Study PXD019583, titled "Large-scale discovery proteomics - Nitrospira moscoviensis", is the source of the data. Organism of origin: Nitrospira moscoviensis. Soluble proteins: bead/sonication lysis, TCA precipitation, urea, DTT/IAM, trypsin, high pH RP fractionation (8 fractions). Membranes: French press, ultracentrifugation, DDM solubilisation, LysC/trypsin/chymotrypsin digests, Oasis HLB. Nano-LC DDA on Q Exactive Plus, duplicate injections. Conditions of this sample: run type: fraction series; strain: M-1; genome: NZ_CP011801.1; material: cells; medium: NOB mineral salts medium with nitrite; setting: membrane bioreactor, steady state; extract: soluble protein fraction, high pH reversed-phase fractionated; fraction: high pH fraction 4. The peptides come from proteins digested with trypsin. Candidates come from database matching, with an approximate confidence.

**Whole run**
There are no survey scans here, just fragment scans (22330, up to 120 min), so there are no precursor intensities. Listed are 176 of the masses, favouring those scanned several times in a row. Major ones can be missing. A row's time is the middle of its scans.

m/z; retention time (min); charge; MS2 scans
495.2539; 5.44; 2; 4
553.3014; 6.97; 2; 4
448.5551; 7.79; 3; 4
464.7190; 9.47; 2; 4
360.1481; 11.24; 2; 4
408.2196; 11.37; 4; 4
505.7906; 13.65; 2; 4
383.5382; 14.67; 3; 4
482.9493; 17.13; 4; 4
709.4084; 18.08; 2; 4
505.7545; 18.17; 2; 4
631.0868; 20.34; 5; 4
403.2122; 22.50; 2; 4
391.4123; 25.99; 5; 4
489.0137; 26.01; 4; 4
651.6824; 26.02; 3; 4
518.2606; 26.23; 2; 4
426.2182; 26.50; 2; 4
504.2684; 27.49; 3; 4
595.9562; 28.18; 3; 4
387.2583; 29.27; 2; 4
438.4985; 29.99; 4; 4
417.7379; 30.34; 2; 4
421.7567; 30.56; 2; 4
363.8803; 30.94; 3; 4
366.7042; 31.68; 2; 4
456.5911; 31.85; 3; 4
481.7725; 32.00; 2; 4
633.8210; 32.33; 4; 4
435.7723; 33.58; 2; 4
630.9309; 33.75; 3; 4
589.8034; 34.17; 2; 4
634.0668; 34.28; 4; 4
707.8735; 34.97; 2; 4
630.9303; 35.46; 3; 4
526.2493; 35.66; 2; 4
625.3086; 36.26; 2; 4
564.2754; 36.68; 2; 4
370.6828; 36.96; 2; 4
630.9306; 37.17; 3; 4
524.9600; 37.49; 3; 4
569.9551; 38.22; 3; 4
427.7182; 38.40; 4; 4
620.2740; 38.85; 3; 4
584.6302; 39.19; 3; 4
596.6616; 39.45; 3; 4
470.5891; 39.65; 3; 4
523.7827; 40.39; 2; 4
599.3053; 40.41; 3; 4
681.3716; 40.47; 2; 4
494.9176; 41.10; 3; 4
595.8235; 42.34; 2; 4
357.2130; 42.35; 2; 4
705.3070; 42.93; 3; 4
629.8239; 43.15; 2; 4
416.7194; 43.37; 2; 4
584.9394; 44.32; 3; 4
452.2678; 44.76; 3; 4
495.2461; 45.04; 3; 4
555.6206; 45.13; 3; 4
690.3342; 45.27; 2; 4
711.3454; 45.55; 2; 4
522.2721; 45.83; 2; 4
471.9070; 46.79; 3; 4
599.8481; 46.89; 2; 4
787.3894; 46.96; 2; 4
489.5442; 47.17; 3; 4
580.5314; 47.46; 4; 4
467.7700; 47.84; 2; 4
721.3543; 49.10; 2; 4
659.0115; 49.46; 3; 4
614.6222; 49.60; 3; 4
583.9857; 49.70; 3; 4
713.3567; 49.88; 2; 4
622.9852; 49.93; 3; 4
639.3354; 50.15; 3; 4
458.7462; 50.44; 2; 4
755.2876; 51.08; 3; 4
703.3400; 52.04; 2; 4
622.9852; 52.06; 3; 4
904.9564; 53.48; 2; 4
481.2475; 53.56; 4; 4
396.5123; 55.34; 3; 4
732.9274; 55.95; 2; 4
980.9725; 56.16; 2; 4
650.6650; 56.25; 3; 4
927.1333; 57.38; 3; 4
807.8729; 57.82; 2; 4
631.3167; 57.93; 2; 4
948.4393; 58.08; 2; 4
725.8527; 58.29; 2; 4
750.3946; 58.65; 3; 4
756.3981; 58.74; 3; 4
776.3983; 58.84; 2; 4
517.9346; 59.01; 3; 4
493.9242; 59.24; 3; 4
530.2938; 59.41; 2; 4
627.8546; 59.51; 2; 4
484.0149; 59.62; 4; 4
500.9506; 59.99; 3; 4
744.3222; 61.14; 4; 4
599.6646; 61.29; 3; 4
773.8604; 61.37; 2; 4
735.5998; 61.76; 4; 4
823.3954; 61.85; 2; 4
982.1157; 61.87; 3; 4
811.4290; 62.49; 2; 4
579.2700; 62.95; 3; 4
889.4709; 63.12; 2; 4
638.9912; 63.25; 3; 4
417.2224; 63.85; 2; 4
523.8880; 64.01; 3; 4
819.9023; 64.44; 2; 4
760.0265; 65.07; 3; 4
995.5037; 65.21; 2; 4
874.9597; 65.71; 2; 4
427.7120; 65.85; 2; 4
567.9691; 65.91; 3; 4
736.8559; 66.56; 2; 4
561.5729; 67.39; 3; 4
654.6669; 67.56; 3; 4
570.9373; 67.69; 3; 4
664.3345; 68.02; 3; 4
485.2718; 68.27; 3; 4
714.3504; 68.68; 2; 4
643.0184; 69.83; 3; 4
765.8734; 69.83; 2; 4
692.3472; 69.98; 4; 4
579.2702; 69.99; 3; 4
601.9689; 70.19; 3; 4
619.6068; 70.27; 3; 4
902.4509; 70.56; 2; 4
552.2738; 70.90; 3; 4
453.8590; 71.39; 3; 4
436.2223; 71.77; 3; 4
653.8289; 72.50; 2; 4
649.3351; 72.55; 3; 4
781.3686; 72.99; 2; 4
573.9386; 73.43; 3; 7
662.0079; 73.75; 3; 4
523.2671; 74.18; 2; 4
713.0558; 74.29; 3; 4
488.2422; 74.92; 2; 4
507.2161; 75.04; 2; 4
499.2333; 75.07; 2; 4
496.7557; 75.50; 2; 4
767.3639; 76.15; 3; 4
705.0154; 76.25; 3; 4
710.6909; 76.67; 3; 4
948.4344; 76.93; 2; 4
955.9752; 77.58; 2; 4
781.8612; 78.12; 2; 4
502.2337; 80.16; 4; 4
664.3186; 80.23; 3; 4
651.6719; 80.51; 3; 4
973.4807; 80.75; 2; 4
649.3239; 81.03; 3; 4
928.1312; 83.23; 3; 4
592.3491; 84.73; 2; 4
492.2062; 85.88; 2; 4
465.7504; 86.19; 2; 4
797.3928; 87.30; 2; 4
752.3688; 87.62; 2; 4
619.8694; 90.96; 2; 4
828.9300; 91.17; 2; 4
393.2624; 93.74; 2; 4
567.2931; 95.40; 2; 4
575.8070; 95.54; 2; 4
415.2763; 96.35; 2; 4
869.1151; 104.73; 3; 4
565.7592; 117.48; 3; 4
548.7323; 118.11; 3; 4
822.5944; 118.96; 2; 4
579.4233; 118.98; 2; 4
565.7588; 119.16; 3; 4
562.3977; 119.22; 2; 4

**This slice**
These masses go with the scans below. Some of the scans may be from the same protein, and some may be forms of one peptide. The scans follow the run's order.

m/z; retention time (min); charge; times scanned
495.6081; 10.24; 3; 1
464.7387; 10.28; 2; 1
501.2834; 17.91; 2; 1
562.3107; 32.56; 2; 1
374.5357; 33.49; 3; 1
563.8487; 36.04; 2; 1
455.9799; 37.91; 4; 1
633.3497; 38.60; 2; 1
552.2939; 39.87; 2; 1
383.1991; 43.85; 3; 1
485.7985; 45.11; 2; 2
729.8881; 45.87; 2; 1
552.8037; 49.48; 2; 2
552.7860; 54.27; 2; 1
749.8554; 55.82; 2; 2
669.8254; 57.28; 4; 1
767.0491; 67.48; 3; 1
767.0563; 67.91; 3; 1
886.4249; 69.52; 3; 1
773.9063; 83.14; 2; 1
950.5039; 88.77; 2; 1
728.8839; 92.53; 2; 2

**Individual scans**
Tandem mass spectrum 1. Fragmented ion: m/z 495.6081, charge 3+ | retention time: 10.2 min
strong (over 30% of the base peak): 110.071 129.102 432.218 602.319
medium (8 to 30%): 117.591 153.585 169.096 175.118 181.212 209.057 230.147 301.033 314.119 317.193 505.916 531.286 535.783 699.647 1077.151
Annotated peaks:
- 175.12: y1
- 230.15: b2
- 317.19: y3
- 432.22: y4
- 531.29: y5
- 535.78: y11 2+
- 602.32: y6
Best candidate: TKGKPAATQAVDAAR 99%

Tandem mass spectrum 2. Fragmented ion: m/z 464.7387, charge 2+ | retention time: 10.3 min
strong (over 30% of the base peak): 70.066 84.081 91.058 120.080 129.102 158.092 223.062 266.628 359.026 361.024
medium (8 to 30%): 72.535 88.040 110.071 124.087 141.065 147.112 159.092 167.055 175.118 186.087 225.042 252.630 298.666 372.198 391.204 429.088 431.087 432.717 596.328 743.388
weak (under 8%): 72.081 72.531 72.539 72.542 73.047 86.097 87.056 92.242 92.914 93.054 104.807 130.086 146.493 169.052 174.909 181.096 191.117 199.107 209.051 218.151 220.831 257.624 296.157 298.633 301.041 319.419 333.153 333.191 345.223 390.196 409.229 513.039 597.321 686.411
Annotated peaks:
- 72.08: V immonium
- 87.06: a1
- 110.07: H immonium
- 120.08: F immonium
- 158.09: a2
- 175.12: y1
- 186.09: b2
- 298.67: y6 2+
- 333.15: b3
- 345.22: y3
- 372.20: y7 2+
- 596.33: y6
- 743.39: y7
Best candidate: NAFGGHAVR 98%

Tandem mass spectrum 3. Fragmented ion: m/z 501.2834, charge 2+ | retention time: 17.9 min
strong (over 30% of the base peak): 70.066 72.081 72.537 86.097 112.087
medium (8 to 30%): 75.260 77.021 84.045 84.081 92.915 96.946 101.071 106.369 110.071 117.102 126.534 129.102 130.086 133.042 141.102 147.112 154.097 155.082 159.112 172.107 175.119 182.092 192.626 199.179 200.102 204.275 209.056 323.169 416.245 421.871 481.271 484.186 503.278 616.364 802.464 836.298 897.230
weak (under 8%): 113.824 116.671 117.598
Annotated peaks:
- 70.07: P immonium
- 72.08: V immonium
- 84.05: Q-NH3 immonium
- 84.08: K-NH3 immonium
- 86.10: L/I immonium
- 101.07: a1
- 129.10: y1-H2O
- 130.09: y1-NH3
- 147.11: y1
- 172.11: a2
- 182.09: b2-H2O
- 200.10: b2
- 416.25: y4
- 481.27: b5-H2O
- 503.28: y5
- 616.36: y6
- 802.46: y8
Best candidate: QASVLSPTAK 99%

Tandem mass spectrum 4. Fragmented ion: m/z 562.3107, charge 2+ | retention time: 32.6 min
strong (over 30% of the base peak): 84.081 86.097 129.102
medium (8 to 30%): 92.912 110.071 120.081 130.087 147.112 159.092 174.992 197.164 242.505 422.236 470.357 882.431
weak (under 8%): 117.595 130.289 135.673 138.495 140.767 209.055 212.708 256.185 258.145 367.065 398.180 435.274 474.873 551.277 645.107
Annotated peaks:
- 84.08: K-NH3 immonium
- 86.10: L/I immonium
- 120.08: F immonium
- 129.10: y1-H2O
- 130.09: y1-NH3
- 147.11: y1
- 258.15: y2-NH3
- 422.24: y3
- 551.28: y4
- 882.43: y7
Best candidate: KITMVEFQK 99%

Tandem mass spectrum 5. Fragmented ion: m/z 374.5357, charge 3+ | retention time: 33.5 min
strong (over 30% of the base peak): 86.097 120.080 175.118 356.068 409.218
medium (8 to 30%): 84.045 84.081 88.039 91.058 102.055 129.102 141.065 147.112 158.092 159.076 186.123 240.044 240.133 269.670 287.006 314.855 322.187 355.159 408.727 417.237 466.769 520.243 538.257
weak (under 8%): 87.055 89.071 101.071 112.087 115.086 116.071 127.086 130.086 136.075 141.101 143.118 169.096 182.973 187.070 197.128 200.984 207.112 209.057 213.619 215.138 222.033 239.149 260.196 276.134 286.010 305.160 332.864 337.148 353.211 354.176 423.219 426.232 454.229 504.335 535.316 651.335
Annotated peaks:
- 84.05: E-H2O immonium
- 84.08: K-NH3 immonium
- 86.10: L/I immonium
- 88.04: D immonium
- 101.07: a1
- 102.06: E immonium
- 112.09: R-NH3 immonium
- 120.08: b2-H2O 2+
- 158.09: y1-NH3
- 175.12: y1
- 239.15: b2-H2O
- 240.13: b2-NH3
- 305.16: y2-NH3
- 322.19: y2
- 354.18: b3-H2O
- 355.16: b3-NH3
- 409.22: y3
- 454.23: b4-NH3
- 520.24: y4-H2O
- 538.26: y4
- 651.34: y5
Best candidate: QKDVLESFR 99%

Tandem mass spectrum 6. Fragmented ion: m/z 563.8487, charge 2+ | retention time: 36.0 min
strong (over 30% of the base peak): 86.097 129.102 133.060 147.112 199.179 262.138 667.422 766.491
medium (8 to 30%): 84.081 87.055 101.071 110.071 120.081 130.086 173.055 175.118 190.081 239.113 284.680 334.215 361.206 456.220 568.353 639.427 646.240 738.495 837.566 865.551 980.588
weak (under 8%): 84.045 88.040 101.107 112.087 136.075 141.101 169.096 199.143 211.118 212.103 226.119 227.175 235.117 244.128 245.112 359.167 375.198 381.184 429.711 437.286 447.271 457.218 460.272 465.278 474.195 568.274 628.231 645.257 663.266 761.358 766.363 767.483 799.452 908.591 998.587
Annotated peaks:
- 84.05: Q-NH3 immonium
- 84.08: K-NH3 immonium
- 86.10: L/I immonium
- 88.04: D immonium
- 101.07: Q immonium
- 101.11: K immonium
- 112.09: R-NH3 immonium
- 129.10: y1-H2O
- 130.09: y1-NH3
- 147.11: y1
- 199.14: internal-VV
- 244.13: y2-H2O
- 245.11: y2-NH3
- 262.14: y2
- 284.68: b5 2+
- 334.22: b6 2+
- 361.21: y3
- 460.27: y4
- 568.35: b5
- 639.43: a6
- 667.42: b6
- 738.50: a7
- 766.49: b7
- 837.57: a8
- 865.55: b8
- 980.59: b9
Best candidate: RLGLQVVVDK 99%

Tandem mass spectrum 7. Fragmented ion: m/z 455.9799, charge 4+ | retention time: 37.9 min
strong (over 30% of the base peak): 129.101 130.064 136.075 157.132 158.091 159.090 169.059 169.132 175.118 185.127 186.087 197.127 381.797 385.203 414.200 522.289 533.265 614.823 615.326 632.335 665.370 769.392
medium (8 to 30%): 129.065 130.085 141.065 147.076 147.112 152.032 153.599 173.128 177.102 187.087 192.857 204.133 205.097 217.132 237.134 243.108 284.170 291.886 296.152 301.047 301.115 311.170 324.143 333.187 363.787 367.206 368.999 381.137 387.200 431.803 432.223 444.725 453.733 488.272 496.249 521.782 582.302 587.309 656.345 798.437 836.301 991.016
Annotated peaks:
- 157.13: a2
- 158.09: y1-NH3
- 175.12: y1
- 185.13: b2
- 301.12: internal-AND
- 385.20: y7 2+
- 414.20: b4
- 432.22: y4
- 444.73: y8-H2O 2+
- 453.73: y8 2+
- 533.27: y5
- 582.30: y11 2+
- 632.34: y6
- 769.39: y7
Best candidate: LANDPFTGVHHVTAADR 99%

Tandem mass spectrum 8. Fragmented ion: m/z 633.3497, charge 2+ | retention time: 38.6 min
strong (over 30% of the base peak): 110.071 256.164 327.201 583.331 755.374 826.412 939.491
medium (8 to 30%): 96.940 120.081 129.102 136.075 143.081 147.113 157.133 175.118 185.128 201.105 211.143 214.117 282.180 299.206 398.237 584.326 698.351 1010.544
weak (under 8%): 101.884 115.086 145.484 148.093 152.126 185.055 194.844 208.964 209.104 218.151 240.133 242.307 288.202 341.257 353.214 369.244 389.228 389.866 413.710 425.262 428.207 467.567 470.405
Annotated peaks:
- 110.07: H immonium
- 115.09: a2
- 143.08: b2
- 157.13: internal-AL-CO
- 175.12: y1
- 185.13: internal-AL
- 256.16: b3
- 288.20: y2
- 299.21: a4
- 327.20: b4
- 413.71: y8 2+
- 425.26: y3
- 583.33: y5
- 698.35: y6
- 755.37: y7
- 826.41: y8
- 939.49: y9
Best candidate: AALAIAGDASHLR 99%

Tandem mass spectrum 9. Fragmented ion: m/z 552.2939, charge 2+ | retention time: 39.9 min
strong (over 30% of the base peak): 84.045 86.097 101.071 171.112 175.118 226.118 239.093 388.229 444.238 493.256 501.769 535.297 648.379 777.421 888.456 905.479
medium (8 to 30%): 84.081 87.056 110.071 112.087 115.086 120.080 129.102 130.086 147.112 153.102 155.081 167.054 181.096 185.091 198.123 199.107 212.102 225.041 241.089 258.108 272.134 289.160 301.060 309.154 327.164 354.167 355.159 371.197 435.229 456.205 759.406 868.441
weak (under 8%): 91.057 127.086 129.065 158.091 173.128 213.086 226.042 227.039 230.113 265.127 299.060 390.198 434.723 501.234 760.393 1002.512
Annotated peaks:
- 84.05: E-H2O immonium
- 86.10: L/I immonium
- 87.06: N immonium
- 101.07: Q immonium
- 112.09: R-NH3 immonium
- 120.08: F immonium
- 158.09: y1-NH3
- 171.11: a2
- 175.12: y1
- 181.10: b2-H2O
- 198.12: internal-PQ-CO
- 199.11: b2
- 226.12: internal-PQ
- 230.11: internal-QE-CO
- 258.11: internal-QE
- 272.13: y2-NH3
- 289.16: y2
- 309.15: b3-H2O
- 327.16: b3
- 355.16: internal-PQE
- 371.20: y3-NH3
- 388.23: y3
- 390.20: internal-ELF
- 444.24: y7-H2O 2+
- 456.21: b4
- 493.26: y8-NH3 2+
- 501.77: y8 2+
- 535.30: y4
- 648.38: y5
- 759.41: y6-H2O
- 760.39: y6-NH3
- 777.42: y6
- 888.46: y7-NH3
- 905.48: y7
Best candidate: TPQELFVNR 99%

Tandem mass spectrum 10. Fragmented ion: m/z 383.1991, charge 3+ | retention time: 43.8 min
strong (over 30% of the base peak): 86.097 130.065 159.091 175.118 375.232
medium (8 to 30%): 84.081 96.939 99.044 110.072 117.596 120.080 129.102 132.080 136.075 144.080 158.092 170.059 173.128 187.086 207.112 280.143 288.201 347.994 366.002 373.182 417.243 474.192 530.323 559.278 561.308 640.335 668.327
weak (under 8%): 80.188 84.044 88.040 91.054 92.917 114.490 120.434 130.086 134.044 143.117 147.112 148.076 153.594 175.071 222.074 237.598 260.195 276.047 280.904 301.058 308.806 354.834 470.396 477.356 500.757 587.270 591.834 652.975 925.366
Annotated peaks:
- 86.10: L/I immonium
- 88.04: D immonium
- 158.09: y1-NH3
- 159.09: W immonium
- 175.07: a2
- 175.12: y1
- 237.60: b4 2+
- 288.20: y2
- 375.23: y3
- 474.19: b4
- 559.28: a5
- 561.31: y4
- 587.27: b5
Best candidate: SDRDLWSIR 99%

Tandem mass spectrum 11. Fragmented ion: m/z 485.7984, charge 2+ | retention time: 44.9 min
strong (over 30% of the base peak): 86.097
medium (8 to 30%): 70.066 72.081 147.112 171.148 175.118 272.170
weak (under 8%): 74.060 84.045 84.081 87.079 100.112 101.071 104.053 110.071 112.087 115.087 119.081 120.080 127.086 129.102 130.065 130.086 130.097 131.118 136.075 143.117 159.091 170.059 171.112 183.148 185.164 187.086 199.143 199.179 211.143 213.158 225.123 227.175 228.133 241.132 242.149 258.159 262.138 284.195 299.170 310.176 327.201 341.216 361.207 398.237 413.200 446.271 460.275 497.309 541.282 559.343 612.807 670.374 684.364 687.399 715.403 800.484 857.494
Compared with scan 6, this peptide measures about 156.10 Da lighter. The peaks in common include that scan's y1, y2, y3 and y4.
Annotated peaks:
- 72.08: V immonium
- 84.05: Q-NH3 immonium
- 84.08: K-NH3 immonium
- 86.10: L/I immonium
- 101.07: Q immonium
- 129.10: y1-H2O
- 130.09: y1-NH3
- 143.12: a2
- 147.11: y1
- 171.11: b2
- 171.15: internal-VV-CO
- 199.14: internal-VV
- 228.13: internal-QV
- 242.15: internal-LQ
- 262.14: y2
- 284.20: b3
- 299.17: internal-GLQ
- 327.20: internal-QVV
- 341.22: internal-LQV
- 361.21: y3
- 398.24: internal-GLQV
- 460.28: y4
- 559.34: y5
- 670.37: y6-NH3
- 687.40: y6
- 800.48: y7
- 857.49: y8
Best candidate: LGLQVVVDK 99%

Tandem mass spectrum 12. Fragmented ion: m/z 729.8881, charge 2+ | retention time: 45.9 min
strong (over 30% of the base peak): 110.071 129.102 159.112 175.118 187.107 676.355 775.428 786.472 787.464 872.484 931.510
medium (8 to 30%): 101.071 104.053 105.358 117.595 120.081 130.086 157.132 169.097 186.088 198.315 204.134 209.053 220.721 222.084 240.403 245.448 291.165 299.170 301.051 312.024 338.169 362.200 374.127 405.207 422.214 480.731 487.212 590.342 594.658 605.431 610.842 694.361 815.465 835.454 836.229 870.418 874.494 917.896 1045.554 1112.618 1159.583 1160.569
Annotated peaks:
- 101.07: Q immonium
- 175.12: y1
- 299.17: b3
- 405.21: y3
- 676.36: y6
- 775.43: y7
- 874.49: y8
- 931.51: y9
- 1045.55: y10
Best candidate: IGQNNGVVSAITER selected as M+1 99%

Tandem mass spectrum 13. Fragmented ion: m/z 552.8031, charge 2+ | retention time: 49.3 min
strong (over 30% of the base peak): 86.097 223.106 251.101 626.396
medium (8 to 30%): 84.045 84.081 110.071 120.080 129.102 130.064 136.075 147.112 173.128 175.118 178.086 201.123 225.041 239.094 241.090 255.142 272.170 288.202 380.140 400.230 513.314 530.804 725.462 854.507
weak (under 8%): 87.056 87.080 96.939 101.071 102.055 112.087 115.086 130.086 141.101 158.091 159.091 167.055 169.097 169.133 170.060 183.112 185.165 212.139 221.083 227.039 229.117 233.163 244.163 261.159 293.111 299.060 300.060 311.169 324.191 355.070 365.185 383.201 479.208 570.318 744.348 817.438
Annotated peaks:
- 84.05: E-H2O immonium
- 86.10: L/I immonium
- 101.07: Q immonium
- 102.06: E immonium
- 112.09: R-NH3 immonium
- 136.08: Y immonium
- 158.09: y1-NH3
- 175.12: y1
- 201.12: internal-EV-CO
- 223.11: a2
- 229.12: internal-EV
- 251.10: b2
- 255.14: y2-NH3
- 272.17: y2
- 293.11: internal-YE
- 380.14: b3
- 383.20: y3-NH3
- 400.23: y3
- 479.21: b4
- 513.31: y4
- 626.40: y5
- 725.46: y6
- 854.51: y7
Best candidate: SYEVLLQPR 99%

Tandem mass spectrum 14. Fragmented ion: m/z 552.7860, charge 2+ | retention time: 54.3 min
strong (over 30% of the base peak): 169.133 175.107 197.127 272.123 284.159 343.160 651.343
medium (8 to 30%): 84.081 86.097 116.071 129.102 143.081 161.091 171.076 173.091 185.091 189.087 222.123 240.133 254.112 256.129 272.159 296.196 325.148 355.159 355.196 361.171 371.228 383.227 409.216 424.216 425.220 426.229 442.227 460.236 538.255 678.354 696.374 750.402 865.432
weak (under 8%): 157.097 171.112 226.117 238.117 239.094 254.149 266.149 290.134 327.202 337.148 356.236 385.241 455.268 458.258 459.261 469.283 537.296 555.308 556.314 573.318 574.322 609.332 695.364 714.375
Against scan 5, the neutral mass is about 17.03 Da lighter. The peaks in common include that scan's y3, y4 and y5.
Annotated peaks:
- 84.08: K-NH3 immonium
- 86.10: L/I immonium
- 222.12: b2-H2O
- 240.13: b2
- 284.16: b5 2+
- 337.15: b3-H2O
- 355.16: b3
- 409.22: y3
- 424.22: y7-H2O 2+
- 538.26: y4
- 651.34: y5
- 678.35: b6-H2O
- 750.40: y6
- 865.43: y7
Best candidate: [-17.0265]-QKDVLESFR 99%
Apparently also in the isolation window: STTAVLASPVVG (2+), giving y2 175.11, b2 189.09, b3 290.13, b4 361.17, y4 371.23, y5 458.26, b5 460.24, b6 573.32

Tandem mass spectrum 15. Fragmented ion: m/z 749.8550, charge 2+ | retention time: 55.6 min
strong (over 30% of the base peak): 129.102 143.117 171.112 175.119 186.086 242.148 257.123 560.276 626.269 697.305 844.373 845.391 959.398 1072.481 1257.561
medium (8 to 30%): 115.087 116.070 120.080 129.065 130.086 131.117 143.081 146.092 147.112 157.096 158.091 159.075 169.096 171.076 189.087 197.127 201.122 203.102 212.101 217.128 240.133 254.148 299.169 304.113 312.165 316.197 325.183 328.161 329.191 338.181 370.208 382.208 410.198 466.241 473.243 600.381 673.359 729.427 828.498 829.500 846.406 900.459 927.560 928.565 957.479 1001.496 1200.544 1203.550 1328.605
Annotated peaks:
- 115.09: internal-AA-CO
- 120.08: F immonium
- 129.07: internal-AG
- 143.08: internal-AA
- 143.12: a2
- 158.09: y1-NH3
- 171.11: b2
- 175.12: y1
- 186.09: internal-GQ
- 242.15: b3
- 257.12: internal-AGQ
- 299.17: b4
- 328.16: internal-AAGQ
- 338.18: y2
- 410.20: b5-NH3
- 466.24: y3
- 626.27: y4
- 697.31: y5
- 844.37: y6
- 959.40: y7
- 1072.48: y8
- 1200.54: y9
- 1257.56: y10
- 1328.61: y11
Best candidate: VAAGQLDFAC[+57.0215]QYR 99%
Apparently also in the isolation window: LQQGASGSSLGVGTGVGDISGSPGR (3+), giving y3 329.19, b3 370.21, y5 473.24, y6 560.28, y7 673.36, y11 1001.50

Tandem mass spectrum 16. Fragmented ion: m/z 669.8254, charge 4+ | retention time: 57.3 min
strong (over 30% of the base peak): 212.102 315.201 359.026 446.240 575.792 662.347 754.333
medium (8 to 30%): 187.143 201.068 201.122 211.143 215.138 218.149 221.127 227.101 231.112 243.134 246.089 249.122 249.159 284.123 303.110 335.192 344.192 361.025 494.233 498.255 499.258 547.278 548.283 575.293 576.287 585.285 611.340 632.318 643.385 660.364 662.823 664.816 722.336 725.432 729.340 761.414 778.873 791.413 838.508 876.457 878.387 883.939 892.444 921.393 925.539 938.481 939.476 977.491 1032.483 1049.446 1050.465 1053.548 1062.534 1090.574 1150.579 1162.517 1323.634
Annotated peaks:
- 201.12: y2-NH3
- 218.15: y2
- 246.09: b2
- 303.11: b3
- 315.20: y3
- 446.24: y4
- 576.29: y11-H2O 2+
- 585.29: y11 2+
- 632.32: y6
- 664.82: prec-H2O 4+
- 791.41: y23 3+
- 878.39: b9-NH3
- 1032.48: y10
- 1323.63: y13
Best candidate: MNGVGAHEVIIETPGHTEGLADMPAK selected as M+2 80%; else MN[+0.9840]GVGAHEVIIETPGHTEGLADMPAK selected as M+1 5%
Deamidation and a 13C precursor both add about 1 Da.

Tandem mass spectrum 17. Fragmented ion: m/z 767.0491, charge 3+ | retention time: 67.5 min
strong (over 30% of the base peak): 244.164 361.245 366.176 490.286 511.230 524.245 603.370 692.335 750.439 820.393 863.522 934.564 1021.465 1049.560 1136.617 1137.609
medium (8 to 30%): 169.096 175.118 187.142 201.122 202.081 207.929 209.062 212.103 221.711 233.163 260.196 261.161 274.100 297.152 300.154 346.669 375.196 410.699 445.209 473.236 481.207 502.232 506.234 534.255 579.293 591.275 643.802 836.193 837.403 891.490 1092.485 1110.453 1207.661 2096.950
Annotated peaks:
- 169.10: internal-PA
- 201.12: a2
- 202.08: internal-SGG
- 233.16: internal-LF-CO
- 260.20: y2
- 261.16: internal-LF
- 300.15: internal-DAL
- 346.67: b7 2+
- 361.25: y3
- 366.18: b3
- 410.70: b8 2+
- 445.21: b9-H2O 2+
- 490.29: y4
- 502.23: b11-H2O 2+
- 506.23: b5-H2O
- 524.25: b5
- 603.37: y5
- 692.34: b7
- 750.44: y6
- 820.39: b8
- 863.52: y7
- 934.56: y8
- 1021.47: b11
- 1136.62: y10
- 1207.66: y11
Best candidate: LDHASPAQSGGAASDALFIETIK 90%

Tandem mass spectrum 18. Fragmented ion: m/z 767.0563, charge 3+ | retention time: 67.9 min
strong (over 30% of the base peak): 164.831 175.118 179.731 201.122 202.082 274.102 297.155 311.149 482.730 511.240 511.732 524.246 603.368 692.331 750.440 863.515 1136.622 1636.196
Same precursor as scan 17 and at about the same time. Recurring here: scan 17's b5, b7, y5, y6, y7 and y10.
Annotated peaks:
- 201.12: a2
- 202.08: internal-SGG
- 274.10: internal-ASD
- 297.16: internal-PAQ
- 311.15: b6 2+
- 482.73: b10 2+
- 511.24: b11 2+
- 524.25: b5
- 603.37: y5
- 692.33: b7
- 750.44: y6
- 863.52: y7
- 1136.62: y10
Best candidate: LDHASPAQSGGAASDALFIETIK 90%

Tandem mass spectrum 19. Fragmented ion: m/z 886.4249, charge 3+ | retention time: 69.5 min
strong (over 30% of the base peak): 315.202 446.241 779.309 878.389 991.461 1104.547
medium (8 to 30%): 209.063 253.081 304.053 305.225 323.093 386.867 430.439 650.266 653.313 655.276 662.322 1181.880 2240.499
Annotated peaks:
- 315.20: y3
- 446.24: y4
- 650.27: b7
- 653.31: y13-H2O 2+
- 662.32: y13 2+
- 779.31: b8
- 878.39: b9
- 991.46: b10
- 1104.55: b11
Best candidate: MN[-17.0265]GVGAHEVIIETPGHTEGLADMPAK 35%

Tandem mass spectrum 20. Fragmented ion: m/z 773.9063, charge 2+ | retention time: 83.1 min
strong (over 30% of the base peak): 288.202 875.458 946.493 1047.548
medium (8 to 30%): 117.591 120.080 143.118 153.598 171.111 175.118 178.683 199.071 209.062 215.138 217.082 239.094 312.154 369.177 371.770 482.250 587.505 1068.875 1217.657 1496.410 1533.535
Annotated peaks:
- 120.08: F immonium
- 143.12: internal-LG-CO
- 171.11: internal-LG
- 175.12: y1
- 199.07: b2-H2O
- 215.14: internal-LT
- 217.08: b2
- 288.20: y2
- 312.15: b3-H2O
- 369.18: b4-H2O
- 875.46: y7
- 946.49: y8
- 1047.55: y9
- 1217.66: y11
Best candidate: ESLGLTAPEFVDLR 99%

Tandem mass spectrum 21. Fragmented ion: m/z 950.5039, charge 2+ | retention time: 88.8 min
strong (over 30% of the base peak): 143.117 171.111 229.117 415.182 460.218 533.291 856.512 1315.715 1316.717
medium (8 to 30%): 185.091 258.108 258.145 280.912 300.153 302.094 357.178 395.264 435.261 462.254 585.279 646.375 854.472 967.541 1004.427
Annotated peaks:
- 143.12: a2
- 171.11: b2
- 185.09: internal-PS
- 229.12: internal-LD
- 258.15: y2-H2O
- 300.15: internal-LDA
- 395.26: internal-PILA
- 415.18: internal-LDAD
- 460.22: internal-PSFQ
- 462.25: y4
- 533.29: y5
- 585.28: b6
- 646.38: y6
- 856.51: y8
- 967.54: y9-NH3
- 1315.72: y12
- 1316.72: y12 isotope
Best candidate: AVLDADPSFQPILASVEK 90%

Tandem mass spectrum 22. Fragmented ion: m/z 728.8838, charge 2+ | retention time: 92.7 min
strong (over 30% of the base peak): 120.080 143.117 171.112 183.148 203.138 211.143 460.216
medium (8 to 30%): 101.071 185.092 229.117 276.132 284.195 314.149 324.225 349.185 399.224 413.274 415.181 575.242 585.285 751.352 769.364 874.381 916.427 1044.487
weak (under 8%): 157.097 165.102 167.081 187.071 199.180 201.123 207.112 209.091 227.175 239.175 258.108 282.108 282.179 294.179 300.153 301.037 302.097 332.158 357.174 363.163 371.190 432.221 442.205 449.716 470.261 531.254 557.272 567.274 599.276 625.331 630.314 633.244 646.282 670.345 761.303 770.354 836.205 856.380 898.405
Against scan 21, the neutral mass is about 443.24 Da lighter. The peaks in common include that scan's b2 and b6. Moved by the same mass: scan 21's y6 to 203.14 (y2 here), y8 to 413.27 (y4 here).
Annotated peaks:
- 101.07: Q immonium
- 120.08: F immonium
- 143.12: a2
- 171.11: b2
- 203.14: y2
- 284.20: b3
- 300.15: internal-LDA
- 302.10: internal-DAD
- 314.15: internal-PSF-H2O
- 324.23: internal-PIL
- 332.16: internal-PSF
- 363.16: internal-SFQ
- 399.22: b4
- 413.27: y4
- 415.18: internal-LDAD
- 460.22: internal-PSFQ
- 470.26: b5
- 557.27: internal-PSFQP
- 567.27: b6-H2O
- 585.29: b6
- 751.35: b8-H2O
- 769.36: b8
- 916.43: b9
- 1044.49: b10
Best candidate: AVLDADPSFQPILA 99%

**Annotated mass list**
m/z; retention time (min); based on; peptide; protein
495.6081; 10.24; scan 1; TKGKPAATQAVDAAR; Uncharacterized protein (A0A0K2GJ39)
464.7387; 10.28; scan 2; NAFGGHAVR; gnd
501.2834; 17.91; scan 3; QASVLSPTAK; Putative Outer membrane chaperone Skp (Modular protein) (A0A0K2GG71)
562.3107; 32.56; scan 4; KITMVEFQK; Band 7 domain-containing protein (A0A0K2G9F0)
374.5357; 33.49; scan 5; QKDVLESFR; Putative Outer membrane chaperone Skp (Modular protein) (A0A0K2GG71)
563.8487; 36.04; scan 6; RLGLQVVVDK; Putative Outer membrane chaperone Skp (Modular protein) (A0A0K2GG71)
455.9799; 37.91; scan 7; LANDPFTGVHHVTAADR; Putative Small-conductance mechanosensitive channel MscS (A0A0K2GEC1)
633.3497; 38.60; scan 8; AALAIAGDASHLR; Putative transmembrane signal transduction receptor and sigma-54 dependent response regulator (A0A0K2G9E2)
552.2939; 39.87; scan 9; TPQELFVNR; mutL
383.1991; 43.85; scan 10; SDRDLWSIR; mutL
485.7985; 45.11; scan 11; LGLQVVVDK; Putative Outer membrane chaperone Skp (Modular protein) (A0A0K2GG71)
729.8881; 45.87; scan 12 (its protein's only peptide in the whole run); IGQNNGVVSAITER selected as M+1; Putative Type IV pilus assembly protein PilP (A0A0K2G9P4) (rests on one peptide)
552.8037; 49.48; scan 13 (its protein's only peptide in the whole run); SYEVLLQPR; Plasmid stabilization system protein (A0A0K2GB09) (rests on one peptide)
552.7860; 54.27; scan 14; [-17.0265]-QKDVLESFR; Putative Outer membrane chaperone Skp (Modular protein) (A0A0K2GG71)
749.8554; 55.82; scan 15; VAAGQLDFAC[+57.0215]QYR; Uncharacterized protein (A0A0K2GJ39)
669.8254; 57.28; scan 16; MNGVGAHEVIIETPGHTEGLADMPAK selected as M+2 (uncertain); galT
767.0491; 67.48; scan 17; LDHASPAQSGGAASDALFIETIK; Putative transmembrane signal transduction receptor and sigma-54 dependent response regulator (A0A0K2G9E2)
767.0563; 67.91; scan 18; LDHASPAQSGGAASDALFIETIK; Putative transmembrane signal transduction receptor and sigma-54 dependent response regulator (A0A0K2G9E2)
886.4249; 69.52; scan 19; MN[-17.0265]GVGAHEVIIETPGHTEGLADMPAK (only a guess); galT, if the peptide is right
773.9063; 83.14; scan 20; ESLGLTAPEFVDLR; Band 7 domain-containing protein (A0A0K2G9F0)
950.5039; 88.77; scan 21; AVLDADPSFQPILASVEK; Uncharacterized protein (A0A0K2GJ39)
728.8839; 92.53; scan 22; AVLDADPSFQPILA; Uncharacterized protein (A0A0K2GJ39)

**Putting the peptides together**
- Scans 1, 15, 21 and 22: 4 peptides of Uncharacterized protein (NITMOv2_4591, A0A0K2GJ39). These scans cover residues 36-50, 62-74 and 547-564 of its 566 residues.
- Scans 3, 5, 6, 11 and 14: 4 peptides of Putative Outer membrane chaperone Skp (Modular protein) (NITMOv2_3539, A0A0K2GG71). These scans cover residues 141-150, 179-187 and 200-209 of its 237 residues.
- Scans 4 and 20: 2 peptides of Band 7 domain-containing protein (NITMOv2_1147, A0A0K2G9F0). These scans cover residues 200-208 and 229-242 of its 278 residues.
- Scans 8, 17 and 18: 2 peptides of Putative transmembrane signal transduction receptor and sigma-54 dependent response regulator (NITMOv2_0792, A0A0K2G9E2). These scans cover residues 88-110 and 779-791 of its 846 residues.
- Scans 9 and 10: 2 peptides of DNA mismatch repair protein MutL (mutL, A0A0K2GGW3). These scans cover residues 88-96 and 253-261 of its 593 residues.